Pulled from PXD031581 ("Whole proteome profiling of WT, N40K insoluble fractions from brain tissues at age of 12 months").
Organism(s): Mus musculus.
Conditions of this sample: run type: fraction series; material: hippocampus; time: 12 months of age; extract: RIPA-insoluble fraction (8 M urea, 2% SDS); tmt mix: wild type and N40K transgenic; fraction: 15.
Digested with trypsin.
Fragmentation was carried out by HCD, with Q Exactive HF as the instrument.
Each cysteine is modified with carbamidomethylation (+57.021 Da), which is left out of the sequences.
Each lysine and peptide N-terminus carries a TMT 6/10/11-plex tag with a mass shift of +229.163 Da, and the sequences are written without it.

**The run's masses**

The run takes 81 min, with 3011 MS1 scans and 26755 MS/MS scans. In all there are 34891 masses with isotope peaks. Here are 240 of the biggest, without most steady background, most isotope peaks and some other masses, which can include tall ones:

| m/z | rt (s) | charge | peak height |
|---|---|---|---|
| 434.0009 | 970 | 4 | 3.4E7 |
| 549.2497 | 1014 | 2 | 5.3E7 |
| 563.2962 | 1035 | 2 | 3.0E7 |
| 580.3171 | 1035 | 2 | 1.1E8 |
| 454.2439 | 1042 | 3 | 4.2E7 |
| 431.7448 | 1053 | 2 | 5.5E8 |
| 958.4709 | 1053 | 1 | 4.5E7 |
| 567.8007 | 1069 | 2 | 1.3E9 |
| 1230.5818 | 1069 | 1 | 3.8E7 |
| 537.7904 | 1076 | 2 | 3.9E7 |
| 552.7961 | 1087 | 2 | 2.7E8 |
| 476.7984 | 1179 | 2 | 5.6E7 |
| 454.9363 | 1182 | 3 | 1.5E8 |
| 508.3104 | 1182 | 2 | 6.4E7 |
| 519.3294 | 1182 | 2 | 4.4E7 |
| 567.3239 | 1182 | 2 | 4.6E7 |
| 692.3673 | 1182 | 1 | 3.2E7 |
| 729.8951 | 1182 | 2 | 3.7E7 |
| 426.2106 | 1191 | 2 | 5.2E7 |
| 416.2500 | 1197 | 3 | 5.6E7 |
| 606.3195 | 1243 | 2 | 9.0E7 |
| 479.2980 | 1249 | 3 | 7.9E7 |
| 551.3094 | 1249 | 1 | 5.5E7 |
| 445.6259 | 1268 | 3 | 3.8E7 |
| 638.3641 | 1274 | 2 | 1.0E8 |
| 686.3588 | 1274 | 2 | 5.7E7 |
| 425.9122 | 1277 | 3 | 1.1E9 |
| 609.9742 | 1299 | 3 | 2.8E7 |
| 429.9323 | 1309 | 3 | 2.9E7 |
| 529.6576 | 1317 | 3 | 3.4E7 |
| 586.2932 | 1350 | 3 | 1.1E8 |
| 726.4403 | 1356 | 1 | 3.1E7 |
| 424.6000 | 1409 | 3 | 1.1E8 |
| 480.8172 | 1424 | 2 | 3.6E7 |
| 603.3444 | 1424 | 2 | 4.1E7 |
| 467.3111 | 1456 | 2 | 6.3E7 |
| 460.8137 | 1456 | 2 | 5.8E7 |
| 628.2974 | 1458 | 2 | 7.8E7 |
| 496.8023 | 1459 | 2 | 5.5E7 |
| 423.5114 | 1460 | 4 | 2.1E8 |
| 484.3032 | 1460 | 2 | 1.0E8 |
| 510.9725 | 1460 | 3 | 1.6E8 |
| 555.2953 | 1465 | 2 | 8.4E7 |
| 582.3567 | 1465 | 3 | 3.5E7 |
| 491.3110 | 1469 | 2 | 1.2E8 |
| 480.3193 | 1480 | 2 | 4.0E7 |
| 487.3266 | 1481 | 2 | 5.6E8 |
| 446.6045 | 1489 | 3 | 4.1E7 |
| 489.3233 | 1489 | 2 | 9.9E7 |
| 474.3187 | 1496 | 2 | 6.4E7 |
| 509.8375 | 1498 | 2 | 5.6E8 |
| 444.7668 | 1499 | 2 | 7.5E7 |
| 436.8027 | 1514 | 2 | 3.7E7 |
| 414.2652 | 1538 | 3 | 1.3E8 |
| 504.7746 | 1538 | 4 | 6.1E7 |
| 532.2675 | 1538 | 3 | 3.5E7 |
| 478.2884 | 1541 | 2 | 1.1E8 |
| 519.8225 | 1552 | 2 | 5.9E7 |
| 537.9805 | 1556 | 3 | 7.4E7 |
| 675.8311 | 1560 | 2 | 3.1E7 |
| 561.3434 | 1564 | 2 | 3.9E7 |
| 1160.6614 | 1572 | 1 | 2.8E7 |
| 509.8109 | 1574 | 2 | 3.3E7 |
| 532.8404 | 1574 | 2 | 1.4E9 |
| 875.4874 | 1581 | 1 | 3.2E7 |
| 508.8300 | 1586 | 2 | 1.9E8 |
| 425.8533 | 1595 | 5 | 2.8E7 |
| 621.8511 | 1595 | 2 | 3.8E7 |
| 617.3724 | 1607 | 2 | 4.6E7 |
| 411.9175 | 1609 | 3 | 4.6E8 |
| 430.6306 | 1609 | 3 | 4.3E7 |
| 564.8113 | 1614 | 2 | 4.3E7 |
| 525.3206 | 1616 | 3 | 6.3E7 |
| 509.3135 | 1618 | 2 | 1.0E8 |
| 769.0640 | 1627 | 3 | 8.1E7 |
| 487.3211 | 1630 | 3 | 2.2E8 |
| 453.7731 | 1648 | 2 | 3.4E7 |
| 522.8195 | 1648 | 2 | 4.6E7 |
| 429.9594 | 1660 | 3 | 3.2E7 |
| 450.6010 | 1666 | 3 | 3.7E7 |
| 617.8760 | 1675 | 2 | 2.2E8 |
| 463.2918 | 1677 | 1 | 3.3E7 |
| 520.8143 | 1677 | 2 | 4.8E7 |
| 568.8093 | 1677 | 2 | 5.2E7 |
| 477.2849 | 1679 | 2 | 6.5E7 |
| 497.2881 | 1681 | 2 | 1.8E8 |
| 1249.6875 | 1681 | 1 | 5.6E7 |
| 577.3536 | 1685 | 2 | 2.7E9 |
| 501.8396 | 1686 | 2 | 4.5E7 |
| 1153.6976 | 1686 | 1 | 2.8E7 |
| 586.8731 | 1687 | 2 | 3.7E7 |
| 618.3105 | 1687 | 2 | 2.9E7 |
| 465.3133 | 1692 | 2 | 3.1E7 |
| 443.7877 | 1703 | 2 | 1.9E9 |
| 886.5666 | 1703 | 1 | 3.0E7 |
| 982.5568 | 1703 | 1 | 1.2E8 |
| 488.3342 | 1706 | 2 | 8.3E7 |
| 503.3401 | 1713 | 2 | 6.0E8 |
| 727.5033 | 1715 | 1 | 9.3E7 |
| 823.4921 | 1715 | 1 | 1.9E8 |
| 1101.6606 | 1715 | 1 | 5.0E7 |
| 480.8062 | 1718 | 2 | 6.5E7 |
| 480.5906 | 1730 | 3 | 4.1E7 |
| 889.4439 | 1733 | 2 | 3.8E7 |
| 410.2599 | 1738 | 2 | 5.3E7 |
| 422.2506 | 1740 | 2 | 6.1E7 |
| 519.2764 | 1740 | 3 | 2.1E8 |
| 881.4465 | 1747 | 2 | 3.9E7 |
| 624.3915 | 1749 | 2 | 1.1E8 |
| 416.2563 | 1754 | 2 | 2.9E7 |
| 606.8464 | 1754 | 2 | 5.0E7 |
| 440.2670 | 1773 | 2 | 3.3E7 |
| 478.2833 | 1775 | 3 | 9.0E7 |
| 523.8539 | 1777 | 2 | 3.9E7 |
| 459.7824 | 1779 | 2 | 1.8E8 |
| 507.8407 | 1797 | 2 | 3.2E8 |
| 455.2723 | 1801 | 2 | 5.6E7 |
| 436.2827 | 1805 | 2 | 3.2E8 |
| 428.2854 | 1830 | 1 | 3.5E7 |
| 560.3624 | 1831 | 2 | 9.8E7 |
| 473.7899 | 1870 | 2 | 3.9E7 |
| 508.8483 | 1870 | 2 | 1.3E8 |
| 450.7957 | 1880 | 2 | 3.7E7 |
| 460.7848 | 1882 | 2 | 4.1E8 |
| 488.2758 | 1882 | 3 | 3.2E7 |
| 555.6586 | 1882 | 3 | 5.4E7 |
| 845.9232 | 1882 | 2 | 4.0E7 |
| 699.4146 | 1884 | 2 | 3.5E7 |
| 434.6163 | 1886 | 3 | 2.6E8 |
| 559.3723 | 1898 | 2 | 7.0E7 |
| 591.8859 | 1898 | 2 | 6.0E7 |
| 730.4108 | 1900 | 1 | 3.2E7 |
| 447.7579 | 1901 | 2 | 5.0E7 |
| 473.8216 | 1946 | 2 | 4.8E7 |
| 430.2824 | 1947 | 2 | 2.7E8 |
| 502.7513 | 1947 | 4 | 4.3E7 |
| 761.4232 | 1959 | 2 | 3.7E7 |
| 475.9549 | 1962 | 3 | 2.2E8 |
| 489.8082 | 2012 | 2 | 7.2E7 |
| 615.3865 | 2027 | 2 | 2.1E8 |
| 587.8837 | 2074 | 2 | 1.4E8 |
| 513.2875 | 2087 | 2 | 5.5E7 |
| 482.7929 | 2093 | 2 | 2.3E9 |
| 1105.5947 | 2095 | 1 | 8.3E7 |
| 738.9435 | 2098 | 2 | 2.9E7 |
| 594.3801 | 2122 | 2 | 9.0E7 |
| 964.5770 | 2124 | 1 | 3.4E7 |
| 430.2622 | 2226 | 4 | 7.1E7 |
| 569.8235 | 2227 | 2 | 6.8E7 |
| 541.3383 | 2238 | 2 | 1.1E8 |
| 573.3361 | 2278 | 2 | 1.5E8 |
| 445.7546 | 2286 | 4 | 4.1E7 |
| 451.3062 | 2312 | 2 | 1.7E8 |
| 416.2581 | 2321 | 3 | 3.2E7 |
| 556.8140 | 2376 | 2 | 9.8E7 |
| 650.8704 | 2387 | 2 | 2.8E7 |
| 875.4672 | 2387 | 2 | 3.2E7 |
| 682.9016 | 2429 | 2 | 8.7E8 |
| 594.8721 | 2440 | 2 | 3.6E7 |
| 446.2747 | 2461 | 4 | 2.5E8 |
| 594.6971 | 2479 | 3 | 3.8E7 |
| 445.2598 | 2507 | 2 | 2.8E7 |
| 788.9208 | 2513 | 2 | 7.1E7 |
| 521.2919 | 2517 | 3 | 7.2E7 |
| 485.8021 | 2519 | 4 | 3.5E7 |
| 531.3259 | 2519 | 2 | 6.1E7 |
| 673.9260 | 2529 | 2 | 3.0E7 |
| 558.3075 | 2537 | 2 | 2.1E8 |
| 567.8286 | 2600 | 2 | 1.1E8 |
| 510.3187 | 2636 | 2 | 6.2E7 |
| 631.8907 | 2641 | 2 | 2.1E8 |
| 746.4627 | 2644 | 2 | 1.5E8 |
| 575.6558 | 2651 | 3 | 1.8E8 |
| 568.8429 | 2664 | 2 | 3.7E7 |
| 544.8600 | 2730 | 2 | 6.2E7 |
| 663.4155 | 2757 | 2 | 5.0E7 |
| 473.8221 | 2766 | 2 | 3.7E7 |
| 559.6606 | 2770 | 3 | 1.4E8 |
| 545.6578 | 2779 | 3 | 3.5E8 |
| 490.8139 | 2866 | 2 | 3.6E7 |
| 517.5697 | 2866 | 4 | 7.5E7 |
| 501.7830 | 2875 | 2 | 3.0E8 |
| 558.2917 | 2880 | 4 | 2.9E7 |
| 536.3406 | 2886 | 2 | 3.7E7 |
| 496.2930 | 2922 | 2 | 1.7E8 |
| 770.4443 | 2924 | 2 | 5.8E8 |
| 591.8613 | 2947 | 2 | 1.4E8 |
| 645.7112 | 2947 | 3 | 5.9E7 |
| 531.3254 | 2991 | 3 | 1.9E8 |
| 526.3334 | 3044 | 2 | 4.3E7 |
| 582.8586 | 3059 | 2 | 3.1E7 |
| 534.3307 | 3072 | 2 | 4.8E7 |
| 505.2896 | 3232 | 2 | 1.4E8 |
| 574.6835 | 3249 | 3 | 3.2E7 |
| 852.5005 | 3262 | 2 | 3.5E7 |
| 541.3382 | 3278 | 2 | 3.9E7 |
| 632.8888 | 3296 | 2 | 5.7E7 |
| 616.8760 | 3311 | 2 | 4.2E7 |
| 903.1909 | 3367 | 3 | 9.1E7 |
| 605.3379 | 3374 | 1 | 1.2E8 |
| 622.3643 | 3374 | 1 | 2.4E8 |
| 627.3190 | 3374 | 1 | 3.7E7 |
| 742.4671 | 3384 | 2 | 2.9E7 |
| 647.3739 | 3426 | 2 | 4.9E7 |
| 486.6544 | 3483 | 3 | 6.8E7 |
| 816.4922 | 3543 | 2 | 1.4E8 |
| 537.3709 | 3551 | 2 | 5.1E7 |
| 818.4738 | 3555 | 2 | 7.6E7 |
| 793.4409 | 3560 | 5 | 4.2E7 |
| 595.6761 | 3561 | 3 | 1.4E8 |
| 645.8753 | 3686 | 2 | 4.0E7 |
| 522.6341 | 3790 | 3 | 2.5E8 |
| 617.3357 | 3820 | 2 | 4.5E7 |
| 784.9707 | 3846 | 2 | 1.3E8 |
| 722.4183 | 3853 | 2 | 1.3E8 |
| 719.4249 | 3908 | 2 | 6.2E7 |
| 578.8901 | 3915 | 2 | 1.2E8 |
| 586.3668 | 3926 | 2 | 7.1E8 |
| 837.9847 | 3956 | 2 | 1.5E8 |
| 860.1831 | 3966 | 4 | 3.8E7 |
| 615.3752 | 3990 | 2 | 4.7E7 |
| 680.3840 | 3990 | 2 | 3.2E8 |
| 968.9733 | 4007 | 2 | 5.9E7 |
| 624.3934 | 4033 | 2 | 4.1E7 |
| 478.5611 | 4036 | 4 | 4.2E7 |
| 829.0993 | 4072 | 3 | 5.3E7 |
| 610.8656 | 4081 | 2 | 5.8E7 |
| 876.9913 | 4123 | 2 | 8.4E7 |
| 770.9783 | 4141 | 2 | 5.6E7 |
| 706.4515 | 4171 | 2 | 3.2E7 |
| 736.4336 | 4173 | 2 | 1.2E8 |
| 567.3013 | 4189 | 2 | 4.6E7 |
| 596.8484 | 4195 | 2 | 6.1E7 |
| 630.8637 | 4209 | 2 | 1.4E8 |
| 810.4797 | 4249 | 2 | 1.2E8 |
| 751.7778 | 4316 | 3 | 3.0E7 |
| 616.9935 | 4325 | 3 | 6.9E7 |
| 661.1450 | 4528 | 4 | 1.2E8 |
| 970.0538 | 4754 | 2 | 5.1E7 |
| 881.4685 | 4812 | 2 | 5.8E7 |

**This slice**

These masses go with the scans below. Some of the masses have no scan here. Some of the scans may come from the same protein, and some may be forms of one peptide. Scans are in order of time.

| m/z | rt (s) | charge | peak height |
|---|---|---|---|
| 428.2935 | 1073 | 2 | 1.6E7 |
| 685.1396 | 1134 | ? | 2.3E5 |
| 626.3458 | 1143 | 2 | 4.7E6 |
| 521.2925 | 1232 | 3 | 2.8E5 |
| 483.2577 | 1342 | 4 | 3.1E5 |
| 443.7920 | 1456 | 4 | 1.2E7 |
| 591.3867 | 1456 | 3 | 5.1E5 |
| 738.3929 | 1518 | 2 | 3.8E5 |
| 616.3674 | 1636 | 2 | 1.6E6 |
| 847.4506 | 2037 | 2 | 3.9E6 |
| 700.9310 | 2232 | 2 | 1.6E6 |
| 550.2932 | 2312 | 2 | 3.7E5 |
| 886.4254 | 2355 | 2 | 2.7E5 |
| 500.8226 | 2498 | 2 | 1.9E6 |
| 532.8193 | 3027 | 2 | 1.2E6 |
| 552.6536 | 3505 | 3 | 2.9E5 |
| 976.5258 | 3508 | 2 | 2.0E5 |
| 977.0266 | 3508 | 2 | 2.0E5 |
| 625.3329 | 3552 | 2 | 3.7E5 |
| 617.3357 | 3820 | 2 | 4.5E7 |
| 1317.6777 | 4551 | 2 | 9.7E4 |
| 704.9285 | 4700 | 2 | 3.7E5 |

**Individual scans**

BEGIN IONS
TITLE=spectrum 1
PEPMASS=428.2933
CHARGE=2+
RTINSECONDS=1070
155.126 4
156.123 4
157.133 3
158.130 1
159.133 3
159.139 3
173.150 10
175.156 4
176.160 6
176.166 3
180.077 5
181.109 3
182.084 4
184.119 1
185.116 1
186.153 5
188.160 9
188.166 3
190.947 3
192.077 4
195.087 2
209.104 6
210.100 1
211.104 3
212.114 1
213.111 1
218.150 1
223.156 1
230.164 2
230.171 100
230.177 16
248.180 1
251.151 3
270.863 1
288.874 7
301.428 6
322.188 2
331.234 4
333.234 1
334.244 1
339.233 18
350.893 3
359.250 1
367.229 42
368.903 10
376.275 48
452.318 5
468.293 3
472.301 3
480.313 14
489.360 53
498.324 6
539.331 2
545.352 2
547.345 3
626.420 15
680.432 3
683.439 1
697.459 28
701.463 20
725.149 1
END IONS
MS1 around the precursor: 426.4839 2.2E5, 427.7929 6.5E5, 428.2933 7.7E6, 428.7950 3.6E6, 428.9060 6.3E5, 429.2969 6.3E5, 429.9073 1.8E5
Putative peptide: no reliable match

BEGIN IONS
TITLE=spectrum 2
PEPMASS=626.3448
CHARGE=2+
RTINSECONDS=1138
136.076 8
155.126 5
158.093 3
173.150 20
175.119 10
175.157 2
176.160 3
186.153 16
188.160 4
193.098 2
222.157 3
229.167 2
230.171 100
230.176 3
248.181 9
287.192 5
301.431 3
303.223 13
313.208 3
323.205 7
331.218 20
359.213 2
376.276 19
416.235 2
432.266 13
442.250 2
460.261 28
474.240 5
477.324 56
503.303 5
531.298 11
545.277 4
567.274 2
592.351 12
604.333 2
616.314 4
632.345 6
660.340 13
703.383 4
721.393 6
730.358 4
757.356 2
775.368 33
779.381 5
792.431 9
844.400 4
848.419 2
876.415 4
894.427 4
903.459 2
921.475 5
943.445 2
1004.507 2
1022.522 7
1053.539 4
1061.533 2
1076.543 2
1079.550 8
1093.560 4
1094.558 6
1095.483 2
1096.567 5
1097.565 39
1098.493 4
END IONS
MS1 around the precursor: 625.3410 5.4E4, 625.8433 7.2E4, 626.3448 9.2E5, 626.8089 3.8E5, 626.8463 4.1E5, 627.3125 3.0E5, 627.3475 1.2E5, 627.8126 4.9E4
Putative peptide: TEAEDTK [almost certain]
Assigned peaks:
230.171,intact tag
303.223,a1+
331.218,b1+
376.276,y1+
432.266,a2+
442.250,b2-H2O+
460.261,b2+
477.324,y2+
503.303,a3+
531.298,b3+
592.351,y3+
632.345,a4+
660.340,b4+
703.383,y4-H2O+
721.393,y4+
757.356,b5-H2O+
775.368,b5+
792.431,y5+
848.419,a6+
876.415,b6+
903.459,y6-H2O+
921.475,y6+

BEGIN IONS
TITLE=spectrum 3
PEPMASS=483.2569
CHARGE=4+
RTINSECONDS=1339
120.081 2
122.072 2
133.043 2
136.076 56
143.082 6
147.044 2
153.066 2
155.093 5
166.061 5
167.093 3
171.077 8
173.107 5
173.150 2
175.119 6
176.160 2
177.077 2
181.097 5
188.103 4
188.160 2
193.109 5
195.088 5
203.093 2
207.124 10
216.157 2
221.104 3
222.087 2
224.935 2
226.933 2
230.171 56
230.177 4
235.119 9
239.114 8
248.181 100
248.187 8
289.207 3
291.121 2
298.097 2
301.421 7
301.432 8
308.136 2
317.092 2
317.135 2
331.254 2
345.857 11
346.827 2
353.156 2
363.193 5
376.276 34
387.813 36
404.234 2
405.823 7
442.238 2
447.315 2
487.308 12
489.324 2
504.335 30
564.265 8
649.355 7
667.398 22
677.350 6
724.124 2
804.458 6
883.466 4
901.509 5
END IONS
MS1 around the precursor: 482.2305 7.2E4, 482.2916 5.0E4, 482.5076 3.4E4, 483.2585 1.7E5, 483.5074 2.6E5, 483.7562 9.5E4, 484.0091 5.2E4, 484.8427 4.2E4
Putative peptide: NTHCSSLPHYQK [highly likely]
Assigned peaks:
133.043,imm C(cam)
136.076,imm Y
230.171,intact tag
376.276,y1+
487.308,y2-NH3+
504.335,y2+
667.398,y3+
804.458,y4+
901.509,y5+

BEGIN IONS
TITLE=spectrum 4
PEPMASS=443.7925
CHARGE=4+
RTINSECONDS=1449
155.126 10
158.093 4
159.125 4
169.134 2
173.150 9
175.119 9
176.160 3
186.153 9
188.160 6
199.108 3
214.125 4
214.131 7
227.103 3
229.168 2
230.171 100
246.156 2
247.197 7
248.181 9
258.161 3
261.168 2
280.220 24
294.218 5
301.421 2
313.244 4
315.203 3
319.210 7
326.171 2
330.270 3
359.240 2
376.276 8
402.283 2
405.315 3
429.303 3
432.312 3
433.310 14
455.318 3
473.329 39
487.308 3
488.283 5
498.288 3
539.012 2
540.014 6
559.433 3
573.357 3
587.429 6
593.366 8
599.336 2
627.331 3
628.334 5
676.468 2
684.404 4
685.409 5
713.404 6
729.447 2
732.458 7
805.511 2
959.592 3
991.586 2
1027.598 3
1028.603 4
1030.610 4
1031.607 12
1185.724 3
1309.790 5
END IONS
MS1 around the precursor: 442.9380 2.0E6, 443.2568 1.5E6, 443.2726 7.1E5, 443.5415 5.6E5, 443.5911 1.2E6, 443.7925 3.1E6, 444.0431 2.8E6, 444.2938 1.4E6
Putative peptide: KPEEKPK [highly likely]
Assigned peaks:
230.171,intact tag
294.218,b1++
376.276,y1+
455.318,y2-H2O+
473.329,y2+
559.433,a1+
587.429,b1+
593.366,y6++
1185.724,y6+

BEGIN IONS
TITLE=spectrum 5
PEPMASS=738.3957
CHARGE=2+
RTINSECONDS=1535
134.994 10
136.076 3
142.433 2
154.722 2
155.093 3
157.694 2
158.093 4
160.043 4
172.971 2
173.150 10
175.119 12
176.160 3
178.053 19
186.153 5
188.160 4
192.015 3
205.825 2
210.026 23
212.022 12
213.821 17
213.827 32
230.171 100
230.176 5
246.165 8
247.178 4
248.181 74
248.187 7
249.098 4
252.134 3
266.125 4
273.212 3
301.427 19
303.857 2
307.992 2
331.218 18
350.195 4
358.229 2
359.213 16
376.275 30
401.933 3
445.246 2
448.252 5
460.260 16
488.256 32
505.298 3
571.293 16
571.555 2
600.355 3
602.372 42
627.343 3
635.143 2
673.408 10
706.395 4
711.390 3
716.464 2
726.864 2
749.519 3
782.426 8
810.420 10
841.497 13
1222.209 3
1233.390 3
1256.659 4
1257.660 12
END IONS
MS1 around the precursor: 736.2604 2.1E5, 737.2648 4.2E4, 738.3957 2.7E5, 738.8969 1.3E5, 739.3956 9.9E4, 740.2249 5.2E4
Putative peptide: EEM(ox)PAAPEK [almost certain]
Assigned peaks:
230.171,intact tag
331.218,a1+
359.213,b1+
376.275,y1+
460.260,a2+
488.256,b2+
571.293,b3-CH4SO+
602.372,y3+
673.408,y4+
706.395,prec-CH4SO++
810.420,b6-CH4SO+
841.497,y6+

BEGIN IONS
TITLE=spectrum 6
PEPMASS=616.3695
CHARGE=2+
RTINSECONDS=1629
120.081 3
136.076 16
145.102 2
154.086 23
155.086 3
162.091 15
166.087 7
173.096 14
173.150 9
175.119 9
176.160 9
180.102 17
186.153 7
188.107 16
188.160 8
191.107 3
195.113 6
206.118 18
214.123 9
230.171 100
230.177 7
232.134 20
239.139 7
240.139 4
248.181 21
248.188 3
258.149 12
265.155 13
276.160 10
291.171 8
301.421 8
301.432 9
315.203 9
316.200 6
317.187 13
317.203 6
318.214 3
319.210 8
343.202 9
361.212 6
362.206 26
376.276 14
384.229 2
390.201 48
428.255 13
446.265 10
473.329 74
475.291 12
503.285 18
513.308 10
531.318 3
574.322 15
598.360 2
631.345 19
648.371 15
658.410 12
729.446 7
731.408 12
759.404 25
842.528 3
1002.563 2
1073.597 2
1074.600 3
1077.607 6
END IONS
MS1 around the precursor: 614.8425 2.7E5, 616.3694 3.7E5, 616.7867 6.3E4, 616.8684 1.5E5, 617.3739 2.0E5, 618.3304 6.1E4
Putative peptide: CLAGQPK [almost certain]
Assigned peaks:
230.171,intact tag
362.206,a1+
376.276,y1+
390.201,b1+
473.329,y2+
475.291,a2+
503.285,b2+
574.322,b3+
631.345,b4+
658.410,y4+
729.446,y5+
731.408,a5+
759.404,b5+
842.528,y6+

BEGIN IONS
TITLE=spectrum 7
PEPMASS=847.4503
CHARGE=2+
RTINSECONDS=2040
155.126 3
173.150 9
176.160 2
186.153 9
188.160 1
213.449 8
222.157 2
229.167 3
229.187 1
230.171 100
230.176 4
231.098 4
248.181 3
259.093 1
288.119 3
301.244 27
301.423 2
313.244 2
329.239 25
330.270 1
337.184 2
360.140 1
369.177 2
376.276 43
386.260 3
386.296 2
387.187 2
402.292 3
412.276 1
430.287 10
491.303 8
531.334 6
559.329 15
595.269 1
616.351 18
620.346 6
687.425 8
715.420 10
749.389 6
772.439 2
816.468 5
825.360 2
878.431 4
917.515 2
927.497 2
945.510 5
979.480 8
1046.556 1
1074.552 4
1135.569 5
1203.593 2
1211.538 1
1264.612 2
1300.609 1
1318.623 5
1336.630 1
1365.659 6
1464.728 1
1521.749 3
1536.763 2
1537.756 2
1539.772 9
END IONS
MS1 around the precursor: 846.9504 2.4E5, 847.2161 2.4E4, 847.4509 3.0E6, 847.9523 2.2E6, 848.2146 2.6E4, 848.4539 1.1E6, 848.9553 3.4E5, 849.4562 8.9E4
Putative peptide: VTEGVTEEEDK [almost certain]
Assigned peaks:
230.171,intact tag
231.098,internal TE
259.093,internal EE
288.119,internal TEG
301.244,a1+
329.239,b1+
360.140,internal TEE
376.276,y1+
387.187,internal TEGV
402.292,a2+
412.276,b2-H2O+
430.287,b2+
491.303,y2+
531.334,a3+
559.329,b3+
616.351,b4+
620.346,y3+
687.425,a5+
715.420,b5+
749.389,y4+
816.468,b6+
878.431,y5+
917.515,a7+
927.497,b7-H2O+
945.510,b7+
979.480,y6+
1046.556,a8+
1074.552,b8+
1135.569,y8+
1203.593,b9+
1264.612,y9+
1300.609,b10-H2O+
1318.623,b10+
1365.659,y10+

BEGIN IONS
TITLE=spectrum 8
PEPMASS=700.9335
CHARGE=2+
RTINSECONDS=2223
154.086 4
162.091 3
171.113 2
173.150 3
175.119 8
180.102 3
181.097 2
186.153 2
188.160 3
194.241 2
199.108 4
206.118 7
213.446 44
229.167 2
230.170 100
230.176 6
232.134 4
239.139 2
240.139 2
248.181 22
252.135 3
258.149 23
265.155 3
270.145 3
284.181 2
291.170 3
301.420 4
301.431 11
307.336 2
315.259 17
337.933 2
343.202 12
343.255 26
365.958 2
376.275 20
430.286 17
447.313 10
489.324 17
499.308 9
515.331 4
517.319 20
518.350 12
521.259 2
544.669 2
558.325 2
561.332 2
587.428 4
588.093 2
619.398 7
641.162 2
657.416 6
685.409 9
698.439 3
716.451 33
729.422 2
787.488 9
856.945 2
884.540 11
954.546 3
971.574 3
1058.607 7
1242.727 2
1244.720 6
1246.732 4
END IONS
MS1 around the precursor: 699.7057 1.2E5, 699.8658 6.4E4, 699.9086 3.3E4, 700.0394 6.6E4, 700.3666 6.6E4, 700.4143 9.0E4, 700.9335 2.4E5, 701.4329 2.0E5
Putative peptide: LSSPAPTAAK [almost certain]
Assigned peaks:
171.113,internal PT-CO
181.097,internal PT-H2O
199.108,internal PT
230.170,intact tag
252.135,internal APT-H2O
270.145,internal APT
315.259,a1+
343.255,b1+
376.275,y1+
430.286,b2+
447.313,y2+
489.324,a3+
499.308,b3-H2O+
517.319,b3+
518.350,y3+
619.398,y4+
657.416,a5+
685.409,b5+
698.439,y5-H2O+
716.451,y5+
787.488,y6+
884.540,y7+
954.546,b8+
971.574,y8+
1058.607,y9+

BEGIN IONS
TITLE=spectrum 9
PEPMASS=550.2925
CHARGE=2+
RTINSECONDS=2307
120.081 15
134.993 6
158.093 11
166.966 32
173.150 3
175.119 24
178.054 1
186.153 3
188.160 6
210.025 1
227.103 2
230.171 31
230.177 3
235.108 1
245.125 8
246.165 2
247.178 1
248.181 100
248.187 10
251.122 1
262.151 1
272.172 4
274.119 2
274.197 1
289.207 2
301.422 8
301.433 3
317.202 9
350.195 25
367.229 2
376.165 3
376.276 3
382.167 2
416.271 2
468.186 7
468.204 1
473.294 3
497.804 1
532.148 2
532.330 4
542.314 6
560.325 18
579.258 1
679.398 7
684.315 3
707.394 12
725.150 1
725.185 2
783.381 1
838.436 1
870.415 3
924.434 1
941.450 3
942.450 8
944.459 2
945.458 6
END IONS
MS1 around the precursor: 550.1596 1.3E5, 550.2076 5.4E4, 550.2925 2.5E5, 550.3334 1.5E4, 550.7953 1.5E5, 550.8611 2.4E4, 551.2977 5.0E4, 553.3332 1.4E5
Putative peptide: SVGSFMSR [almost certain]
Assigned peaks:
120.081,imm F
158.093,y1-NH3+
175.119,y1+
230.171,intact tag
245.125,y2-NH3+
262.151,y2+
289.207,a1+
317.202,b1+
376.165,y3-NH3+
416.271,b2+
473.294,b3+
532.330,a4+
542.314,b4-H2O+
560.325,b4+
679.398,a5+
684.315,y6+
707.394,b5+
783.381,y7+
838.436,b6+

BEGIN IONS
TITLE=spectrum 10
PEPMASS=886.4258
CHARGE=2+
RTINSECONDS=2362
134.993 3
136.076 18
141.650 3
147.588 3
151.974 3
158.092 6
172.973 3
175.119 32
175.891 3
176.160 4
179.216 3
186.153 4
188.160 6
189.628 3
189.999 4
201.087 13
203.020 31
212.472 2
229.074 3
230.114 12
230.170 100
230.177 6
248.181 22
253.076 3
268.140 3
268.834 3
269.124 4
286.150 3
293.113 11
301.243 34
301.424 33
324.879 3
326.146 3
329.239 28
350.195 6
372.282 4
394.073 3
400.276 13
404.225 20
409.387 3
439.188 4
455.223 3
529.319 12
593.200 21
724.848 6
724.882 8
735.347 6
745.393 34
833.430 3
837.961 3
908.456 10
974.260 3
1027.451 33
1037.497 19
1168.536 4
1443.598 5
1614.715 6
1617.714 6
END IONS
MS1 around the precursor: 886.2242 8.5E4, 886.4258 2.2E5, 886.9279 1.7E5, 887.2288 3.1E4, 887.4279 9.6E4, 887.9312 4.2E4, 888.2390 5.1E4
Putative peptide: VAETDYEMAETQR [almost certain]
Assigned peaks:
136.076,imm Y
158.092,y1-NH3+
175.119,y1+
201.087,internal AE
230.114,internal TQ
230.170,intact tag
286.150,y2-NH3+
293.113,internal YE
301.243,a1+
329.239,b1+
372.282,a2+
400.276,b2+
404.225,y3+
529.319,b3+
735.347,y6+
745.393,b5+
908.456,b6+
1027.451,y8+
1037.497,b7+
1168.536,b8+
1443.598,y12+

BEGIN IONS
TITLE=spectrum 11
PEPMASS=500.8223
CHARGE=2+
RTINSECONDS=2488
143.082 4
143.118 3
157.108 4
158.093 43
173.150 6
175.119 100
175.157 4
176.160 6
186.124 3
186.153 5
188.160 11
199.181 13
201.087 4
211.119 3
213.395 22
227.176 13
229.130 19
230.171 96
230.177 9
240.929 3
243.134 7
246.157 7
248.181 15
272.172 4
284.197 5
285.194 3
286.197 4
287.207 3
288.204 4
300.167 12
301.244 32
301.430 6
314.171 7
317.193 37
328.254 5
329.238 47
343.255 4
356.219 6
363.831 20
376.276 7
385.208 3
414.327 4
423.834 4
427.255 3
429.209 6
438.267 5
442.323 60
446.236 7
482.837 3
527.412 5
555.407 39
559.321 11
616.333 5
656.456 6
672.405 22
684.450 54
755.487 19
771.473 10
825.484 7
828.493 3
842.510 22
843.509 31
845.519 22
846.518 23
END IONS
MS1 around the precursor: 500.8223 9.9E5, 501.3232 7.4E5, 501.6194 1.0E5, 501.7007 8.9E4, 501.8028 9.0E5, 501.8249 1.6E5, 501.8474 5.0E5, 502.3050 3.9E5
Putative peptide: VLLEAAR [more likely than not]; else VLIEAAR [less likely]
Mass alone cannot separate the I and L versions.
Assigned peaks (first sequence):
143.082,internal AA
157.108,y1-H2O+
158.093,y1-NH3+
175.119,y1+
199.181,internal LL-CO
201.087,internal EA
227.176,internal LL
229.130,y2-NH3+
230.171,intact tag
243.134,internal LE
246.157,y2+
300.167,y3-NH3+
301.244,a1+
314.171,internal LEA
317.193,y3+
329.238,b1+
356.219,internal LLE
385.208,internal LEAA
414.327,a2+
427.255,internal LLEA
429.209,y4-NH3+
442.323,b2+
446.236,y4+
527.412,a3+
555.407,b3+
559.321,y5+
656.456,a4+
672.405,y6+
684.450,b4+
755.487,b5+

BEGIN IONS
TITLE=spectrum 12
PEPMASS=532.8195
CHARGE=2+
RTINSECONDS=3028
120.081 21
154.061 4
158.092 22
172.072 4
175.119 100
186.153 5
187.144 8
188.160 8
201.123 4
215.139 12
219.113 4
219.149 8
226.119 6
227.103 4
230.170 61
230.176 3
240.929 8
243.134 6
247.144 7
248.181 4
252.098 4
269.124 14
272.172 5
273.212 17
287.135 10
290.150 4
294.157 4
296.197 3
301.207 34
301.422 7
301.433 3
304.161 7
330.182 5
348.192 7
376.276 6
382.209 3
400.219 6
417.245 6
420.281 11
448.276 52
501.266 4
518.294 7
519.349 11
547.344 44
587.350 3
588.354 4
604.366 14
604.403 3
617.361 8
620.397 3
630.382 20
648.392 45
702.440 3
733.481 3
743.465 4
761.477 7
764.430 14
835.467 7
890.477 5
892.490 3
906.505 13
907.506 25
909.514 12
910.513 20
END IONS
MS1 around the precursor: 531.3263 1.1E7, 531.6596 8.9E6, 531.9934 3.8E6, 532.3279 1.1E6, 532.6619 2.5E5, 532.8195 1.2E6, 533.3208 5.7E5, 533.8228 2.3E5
Putative peptide: AFVTLER [almost certain]
Assigned peaks:
120.081,imm F
158.092,y1-NH3+
175.119,y1+
187.144,internal TL-CO
201.123,internal VT
215.139,internal TL
219.149,internal FV-CO
230.170,intact tag
243.134,internal LE
247.144,internal FV
273.212,a1+
287.135,y2-NH3+
301.207,b1+
304.161,y2+
330.182,internal FVT-H2O
348.192,internal FVT
400.219,y3-NH3+
417.245,y3+
420.281,a2+
448.276,b2+
501.266,y4-NH3+
518.294,y4+
519.349,a3+
547.344,b3+
617.361,y5+
620.397,a4+
630.382,b4-H2O+
648.392,b4+
733.481,a5+
743.465,b5-H2O+
761.477,b5+
764.430,y6+

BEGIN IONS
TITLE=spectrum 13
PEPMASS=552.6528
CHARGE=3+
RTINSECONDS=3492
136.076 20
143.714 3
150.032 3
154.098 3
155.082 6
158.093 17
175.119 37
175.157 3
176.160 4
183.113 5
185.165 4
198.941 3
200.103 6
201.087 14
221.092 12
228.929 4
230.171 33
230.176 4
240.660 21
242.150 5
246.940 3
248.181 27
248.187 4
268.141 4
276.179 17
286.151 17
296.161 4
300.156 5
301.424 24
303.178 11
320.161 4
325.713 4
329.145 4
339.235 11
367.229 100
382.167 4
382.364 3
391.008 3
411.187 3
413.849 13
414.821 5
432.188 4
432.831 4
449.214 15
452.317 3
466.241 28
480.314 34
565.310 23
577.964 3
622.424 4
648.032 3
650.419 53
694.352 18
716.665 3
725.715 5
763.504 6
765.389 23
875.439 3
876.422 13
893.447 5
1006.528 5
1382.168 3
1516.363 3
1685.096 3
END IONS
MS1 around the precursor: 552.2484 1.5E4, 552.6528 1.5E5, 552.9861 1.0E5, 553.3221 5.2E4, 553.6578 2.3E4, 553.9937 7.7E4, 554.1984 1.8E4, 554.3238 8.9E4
Putative peptide: HIAVLQAEVYGAR [almost certain]
Assigned peaks:
136.076,imm Y
158.093,y1-NH3+
175.119,y1+
200.103,internal QA
201.087,internal AE
221.092,internal YG
230.171,intact tag
240.660,b2++
242.150,internal LQ
276.179,b3++
286.151,y3-NH3+
300.156,internal AEV
303.178,y3+
320.161,internal VYG
325.713,b4++
329.145,internal QAE
339.235,a1+
367.229,b1+
449.214,y4-NH3+
452.317,a2+
466.241,y4+
480.314,b2+
565.310,y5+
622.424,a4+
650.419,b4+
694.352,y6+
763.504,b5+
765.389,y7+
875.439,y8-H2O+
876.422,y8-NH3+
893.447,y8+
1006.528,y9+

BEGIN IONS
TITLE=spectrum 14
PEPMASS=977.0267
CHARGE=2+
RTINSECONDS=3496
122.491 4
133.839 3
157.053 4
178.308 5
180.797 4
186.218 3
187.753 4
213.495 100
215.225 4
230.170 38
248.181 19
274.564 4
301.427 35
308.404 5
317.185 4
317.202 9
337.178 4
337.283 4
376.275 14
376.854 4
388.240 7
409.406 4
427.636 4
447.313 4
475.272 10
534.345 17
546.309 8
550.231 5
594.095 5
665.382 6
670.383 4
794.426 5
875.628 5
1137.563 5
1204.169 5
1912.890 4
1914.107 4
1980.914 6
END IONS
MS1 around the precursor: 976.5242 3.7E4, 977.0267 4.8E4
Putative peptide: SASAFTYSSSSISAK as its M+1 isotope [almost certain]
Assigned peaks:
230.170,intact tag
317.202,b1+
376.275,y1+
388.240,b2+
447.313,y2+
475.272,b3+
534.345,y3+
546.309,b4+
794.426,b6+

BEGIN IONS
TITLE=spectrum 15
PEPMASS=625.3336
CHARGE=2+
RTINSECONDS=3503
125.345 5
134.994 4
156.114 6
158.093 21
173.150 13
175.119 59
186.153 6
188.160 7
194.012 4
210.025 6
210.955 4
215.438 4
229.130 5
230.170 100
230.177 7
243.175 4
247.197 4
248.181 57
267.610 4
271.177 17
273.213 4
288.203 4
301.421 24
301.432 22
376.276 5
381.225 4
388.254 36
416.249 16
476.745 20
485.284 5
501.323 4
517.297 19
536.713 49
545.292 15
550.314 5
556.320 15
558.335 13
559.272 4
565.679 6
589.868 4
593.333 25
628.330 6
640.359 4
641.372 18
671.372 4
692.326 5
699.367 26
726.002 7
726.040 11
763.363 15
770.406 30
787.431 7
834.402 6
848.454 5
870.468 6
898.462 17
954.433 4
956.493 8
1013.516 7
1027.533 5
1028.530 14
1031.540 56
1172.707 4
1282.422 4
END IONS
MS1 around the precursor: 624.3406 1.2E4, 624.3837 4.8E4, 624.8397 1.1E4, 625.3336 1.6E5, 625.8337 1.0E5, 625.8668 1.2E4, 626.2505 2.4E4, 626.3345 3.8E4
Putative peptide: WEM(ox)AAQLR [almost certain]
Assigned peaks:
158.093,y1-NH3+
175.119,y1+
230.170,intact tag
271.177,y2-NH3+
288.203,y2+
388.254,a1+
416.249,b1+
517.297,a2+
545.292,b2+
558.335,y5+
593.333,prec-CH4SO++
628.330,b3-CH4SO+
641.372,y6-CH4SO+
692.326,b3+
699.367,b4-CH4SO+
763.363,b4+
770.406,b5-CH4SO+
834.402,b5+
898.462,b6-CH4SO+

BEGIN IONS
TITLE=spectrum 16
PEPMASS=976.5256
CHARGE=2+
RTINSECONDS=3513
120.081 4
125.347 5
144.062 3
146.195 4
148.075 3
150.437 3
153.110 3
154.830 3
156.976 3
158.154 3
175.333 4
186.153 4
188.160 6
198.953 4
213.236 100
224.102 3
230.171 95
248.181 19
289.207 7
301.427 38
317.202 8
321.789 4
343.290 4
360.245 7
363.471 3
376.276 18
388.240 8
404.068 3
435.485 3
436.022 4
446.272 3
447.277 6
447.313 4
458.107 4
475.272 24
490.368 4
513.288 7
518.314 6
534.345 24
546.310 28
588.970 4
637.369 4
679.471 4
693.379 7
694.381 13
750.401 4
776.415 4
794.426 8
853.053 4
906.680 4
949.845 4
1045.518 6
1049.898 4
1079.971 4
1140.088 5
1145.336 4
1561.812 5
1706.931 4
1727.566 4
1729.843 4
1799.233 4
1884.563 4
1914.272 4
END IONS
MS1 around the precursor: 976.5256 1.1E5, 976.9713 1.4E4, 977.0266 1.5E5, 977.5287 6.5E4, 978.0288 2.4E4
Putative peptide: SASAFTYSSSSISAK [almost certain]
Assigned peaks:
120.081,imm F
230.171,intact tag
289.207,a1+
317.202,b1+
360.245,a2+
376.276,y1+
388.240,b2+
447.277,a3+
447.313,y2+
475.272,b3+
518.314,a4+
534.345,y3+
546.310,b4+
693.379,b5+
776.415,b6-H2O+
794.426,b6+

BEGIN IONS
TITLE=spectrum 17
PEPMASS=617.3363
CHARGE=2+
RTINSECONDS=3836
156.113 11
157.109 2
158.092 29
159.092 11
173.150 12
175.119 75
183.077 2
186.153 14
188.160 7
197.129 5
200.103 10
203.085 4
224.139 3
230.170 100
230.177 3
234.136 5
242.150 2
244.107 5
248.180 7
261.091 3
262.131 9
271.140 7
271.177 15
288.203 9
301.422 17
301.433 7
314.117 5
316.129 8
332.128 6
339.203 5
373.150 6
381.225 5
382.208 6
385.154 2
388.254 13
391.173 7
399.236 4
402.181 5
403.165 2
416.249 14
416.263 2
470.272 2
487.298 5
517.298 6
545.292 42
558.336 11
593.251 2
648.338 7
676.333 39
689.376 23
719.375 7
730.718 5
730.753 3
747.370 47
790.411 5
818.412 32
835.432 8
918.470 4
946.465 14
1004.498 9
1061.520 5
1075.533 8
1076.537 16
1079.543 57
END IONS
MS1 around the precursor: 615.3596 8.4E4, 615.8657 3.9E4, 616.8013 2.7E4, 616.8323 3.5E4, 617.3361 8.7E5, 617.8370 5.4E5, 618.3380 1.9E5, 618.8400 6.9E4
Relative to scan 15, this peptide measures about 15.99 Da lighter. Recurring here: that scan's b1+, b2+, y1+, y2+ and y5+. Moved by the same mass: scan 15's b3+ to 676.333, b4+ to 747.370, b5+ to 818.412.
Putative peptide: WEMAAQLR [almost certain]
Assigned peaks:
157.109,y1-H2O+
158.092,y1-NH3+
159.092,imm W
175.119,y1+
200.103,internal AQ
203.085,internal MA
230.170,intact tag
242.150,internal QL
261.091,internal EM
271.140,internal AAQ
271.177,y2-NH3+
288.203,y2+
314.117,internal EMA-H2O
332.128,internal EMA
388.254,a1+
399.236,y3-NH3+
402.181,internal MAAQ
403.165,internal EMAA
416.249,b1+
416.263,y3+
470.272,y4-NH3+
487.298,y4+
517.298,a2+
545.292,b2+
558.336,y5+
648.338,a3+
676.333,b3+
689.376,y6+
719.375,a4+
747.370,b4+
790.411,a5+
818.412,b5+
918.470,a6+
946.465,b6+

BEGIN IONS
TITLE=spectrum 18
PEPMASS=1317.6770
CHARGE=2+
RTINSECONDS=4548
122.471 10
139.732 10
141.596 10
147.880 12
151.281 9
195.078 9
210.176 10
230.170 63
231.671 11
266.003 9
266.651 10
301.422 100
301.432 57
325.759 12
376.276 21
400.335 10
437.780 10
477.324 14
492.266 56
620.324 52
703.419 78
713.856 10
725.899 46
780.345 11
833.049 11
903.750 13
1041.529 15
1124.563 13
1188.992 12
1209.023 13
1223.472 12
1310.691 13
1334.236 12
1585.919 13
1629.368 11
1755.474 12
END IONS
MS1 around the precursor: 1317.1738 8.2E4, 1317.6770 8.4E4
Putative peptide: FDQLYGSTITSCQQAPETK as its M+2 isotope [highly likely]
Assigned peaks:
230.170,intact tag
376.276,y1+
477.324,y2+
492.266,b2+
620.324,b3+
703.419,y4+

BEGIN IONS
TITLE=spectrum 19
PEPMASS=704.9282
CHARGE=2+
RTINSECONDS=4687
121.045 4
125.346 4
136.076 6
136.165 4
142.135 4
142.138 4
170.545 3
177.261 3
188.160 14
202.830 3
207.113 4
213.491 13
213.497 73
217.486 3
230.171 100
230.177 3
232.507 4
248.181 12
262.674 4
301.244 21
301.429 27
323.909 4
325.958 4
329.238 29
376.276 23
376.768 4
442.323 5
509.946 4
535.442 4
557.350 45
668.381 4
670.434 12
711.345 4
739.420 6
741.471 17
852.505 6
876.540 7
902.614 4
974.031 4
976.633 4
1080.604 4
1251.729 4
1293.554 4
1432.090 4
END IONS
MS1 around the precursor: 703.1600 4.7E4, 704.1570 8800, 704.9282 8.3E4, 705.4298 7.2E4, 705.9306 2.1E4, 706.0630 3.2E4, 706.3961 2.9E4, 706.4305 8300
Putative peptide: VLDLAYEK [almost certain]
Assigned peaks:
136.076,imm Y
230.171,intact tag
301.244,a1+
329.238,b1+
376.276,y1+
442.323,b2+
557.350,b3+
668.381,y3+
670.434,b4+
739.420,y4+
741.471,b5+
852.505,y5+
1080.604,y7+

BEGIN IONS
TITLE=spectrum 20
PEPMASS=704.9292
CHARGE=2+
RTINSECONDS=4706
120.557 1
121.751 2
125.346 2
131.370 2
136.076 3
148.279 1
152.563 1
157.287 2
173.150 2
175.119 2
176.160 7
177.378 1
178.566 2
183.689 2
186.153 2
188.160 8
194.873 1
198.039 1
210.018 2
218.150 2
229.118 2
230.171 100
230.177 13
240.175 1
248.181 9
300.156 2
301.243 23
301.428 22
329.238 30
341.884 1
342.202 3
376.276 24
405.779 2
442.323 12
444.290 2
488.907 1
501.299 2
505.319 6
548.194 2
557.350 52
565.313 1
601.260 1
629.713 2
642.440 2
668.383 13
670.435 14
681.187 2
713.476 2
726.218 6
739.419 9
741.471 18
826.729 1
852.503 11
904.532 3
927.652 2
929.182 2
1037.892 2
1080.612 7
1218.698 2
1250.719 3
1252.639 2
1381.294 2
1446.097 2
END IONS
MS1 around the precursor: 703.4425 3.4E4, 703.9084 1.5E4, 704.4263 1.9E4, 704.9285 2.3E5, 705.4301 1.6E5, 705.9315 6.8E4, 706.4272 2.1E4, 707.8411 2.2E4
Same precursor as scan 19 and at about the same time. Shared peaks include that scan's b3+, b4+, b5+, y1+, y3+, y4+, y5+ and y7+.
Putative peptide: VLDLAYEK [almost certain]
Assigned peaks:
136.076,imm Y
229.118,internal LD
230.171,intact tag
300.156,internal DLA
301.243,a1+
329.238,b1+
342.202,internal LDL
376.276,y1+
442.323,b2+
505.319,y2+
557.350,b3+
642.440,a4+
668.383,y3+
670.435,b4+
713.476,a5+
739.419,y4+
741.471,b5+
852.503,y5+
904.532,b6+
1080.612,y7+

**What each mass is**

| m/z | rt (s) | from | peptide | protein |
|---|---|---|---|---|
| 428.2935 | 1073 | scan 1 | no label | - |
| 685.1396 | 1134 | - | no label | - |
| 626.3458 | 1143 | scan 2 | TEAEDTK | Nefh |
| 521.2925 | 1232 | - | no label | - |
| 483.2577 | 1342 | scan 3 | NTHCSSLPHYQK | Matr3 |
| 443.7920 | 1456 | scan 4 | KPEEKPK | Nefh (or a close relative) |
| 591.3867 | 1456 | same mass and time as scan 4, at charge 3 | KPEEKPK | Nefh (or a close relative) |
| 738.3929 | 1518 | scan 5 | EEM(ox)PAAPEK | Nefh |
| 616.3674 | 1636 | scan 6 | CLAGQPK | Nf1 |
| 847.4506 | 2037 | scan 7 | VTEGVTEEEDK | Nefh |
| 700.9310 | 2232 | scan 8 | LSSPAPTAAK | Usp31 |
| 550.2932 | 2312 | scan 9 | SVGSFMSR | Usp31 |
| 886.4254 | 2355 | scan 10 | VAETDYEMAETQR | a variant or close relative of Nf1 |
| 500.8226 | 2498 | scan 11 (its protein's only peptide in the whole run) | VLLEAAR (I or L uncertain) | Aldh9a1 (or a close relative) (rests on one peptide) |
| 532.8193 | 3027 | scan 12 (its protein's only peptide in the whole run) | AFVTLER | Tenm4 (rests on one peptide) |
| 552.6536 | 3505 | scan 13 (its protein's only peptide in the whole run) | HIAVLQAEVYGAR | Gopc (rests on one peptide) |
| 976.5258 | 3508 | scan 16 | SASAFTYSSSSISAK | Usp31 |
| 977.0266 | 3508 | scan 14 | SASAFTYSSSSISAK as its M+1 isotope | Usp31 |
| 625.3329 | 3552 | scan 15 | WEM(ox)AAQLR | Nefh |
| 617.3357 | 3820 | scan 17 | WEMAAQLR | Nefh |
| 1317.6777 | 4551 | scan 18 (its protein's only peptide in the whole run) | FDQLYGSTITSCQQAPETK as its M+2 isotope | Tenm4 (rests on one peptide) |
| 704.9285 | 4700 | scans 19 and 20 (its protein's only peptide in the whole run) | VLDLAYEK | Ppp1r3e (rests on one peptide) |

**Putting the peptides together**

- Scans 2, 4, 5, 7, 15 and 17: 5 peptides of Neurofilament heavy polypeptide (Nefh, P19246). These scans cover residues 374-381, 464-474, 990-996, 1012-1020 and 1033-1039 of its 1090 residues. 1 of the peptides could also come from a close relative.
- Scans 6 and 10: 2 peptides of Neurofibromin (Nf1, Q04690) or of its close relatives.
- Scans 8, 9, 14 and 16: 3 peptides of ubiquitinyl hydrolase 1 (Usp31, E9Q6Y8). These scans cover residues 55-62, 425-434 and 1109-1123 of its 1344 residues.
- Scans 12 and 18: 2 peptides of Teneurin-4 (Tenm4, Q3UHK6). These scans cover residues 2534-2559 of its 2771 residues.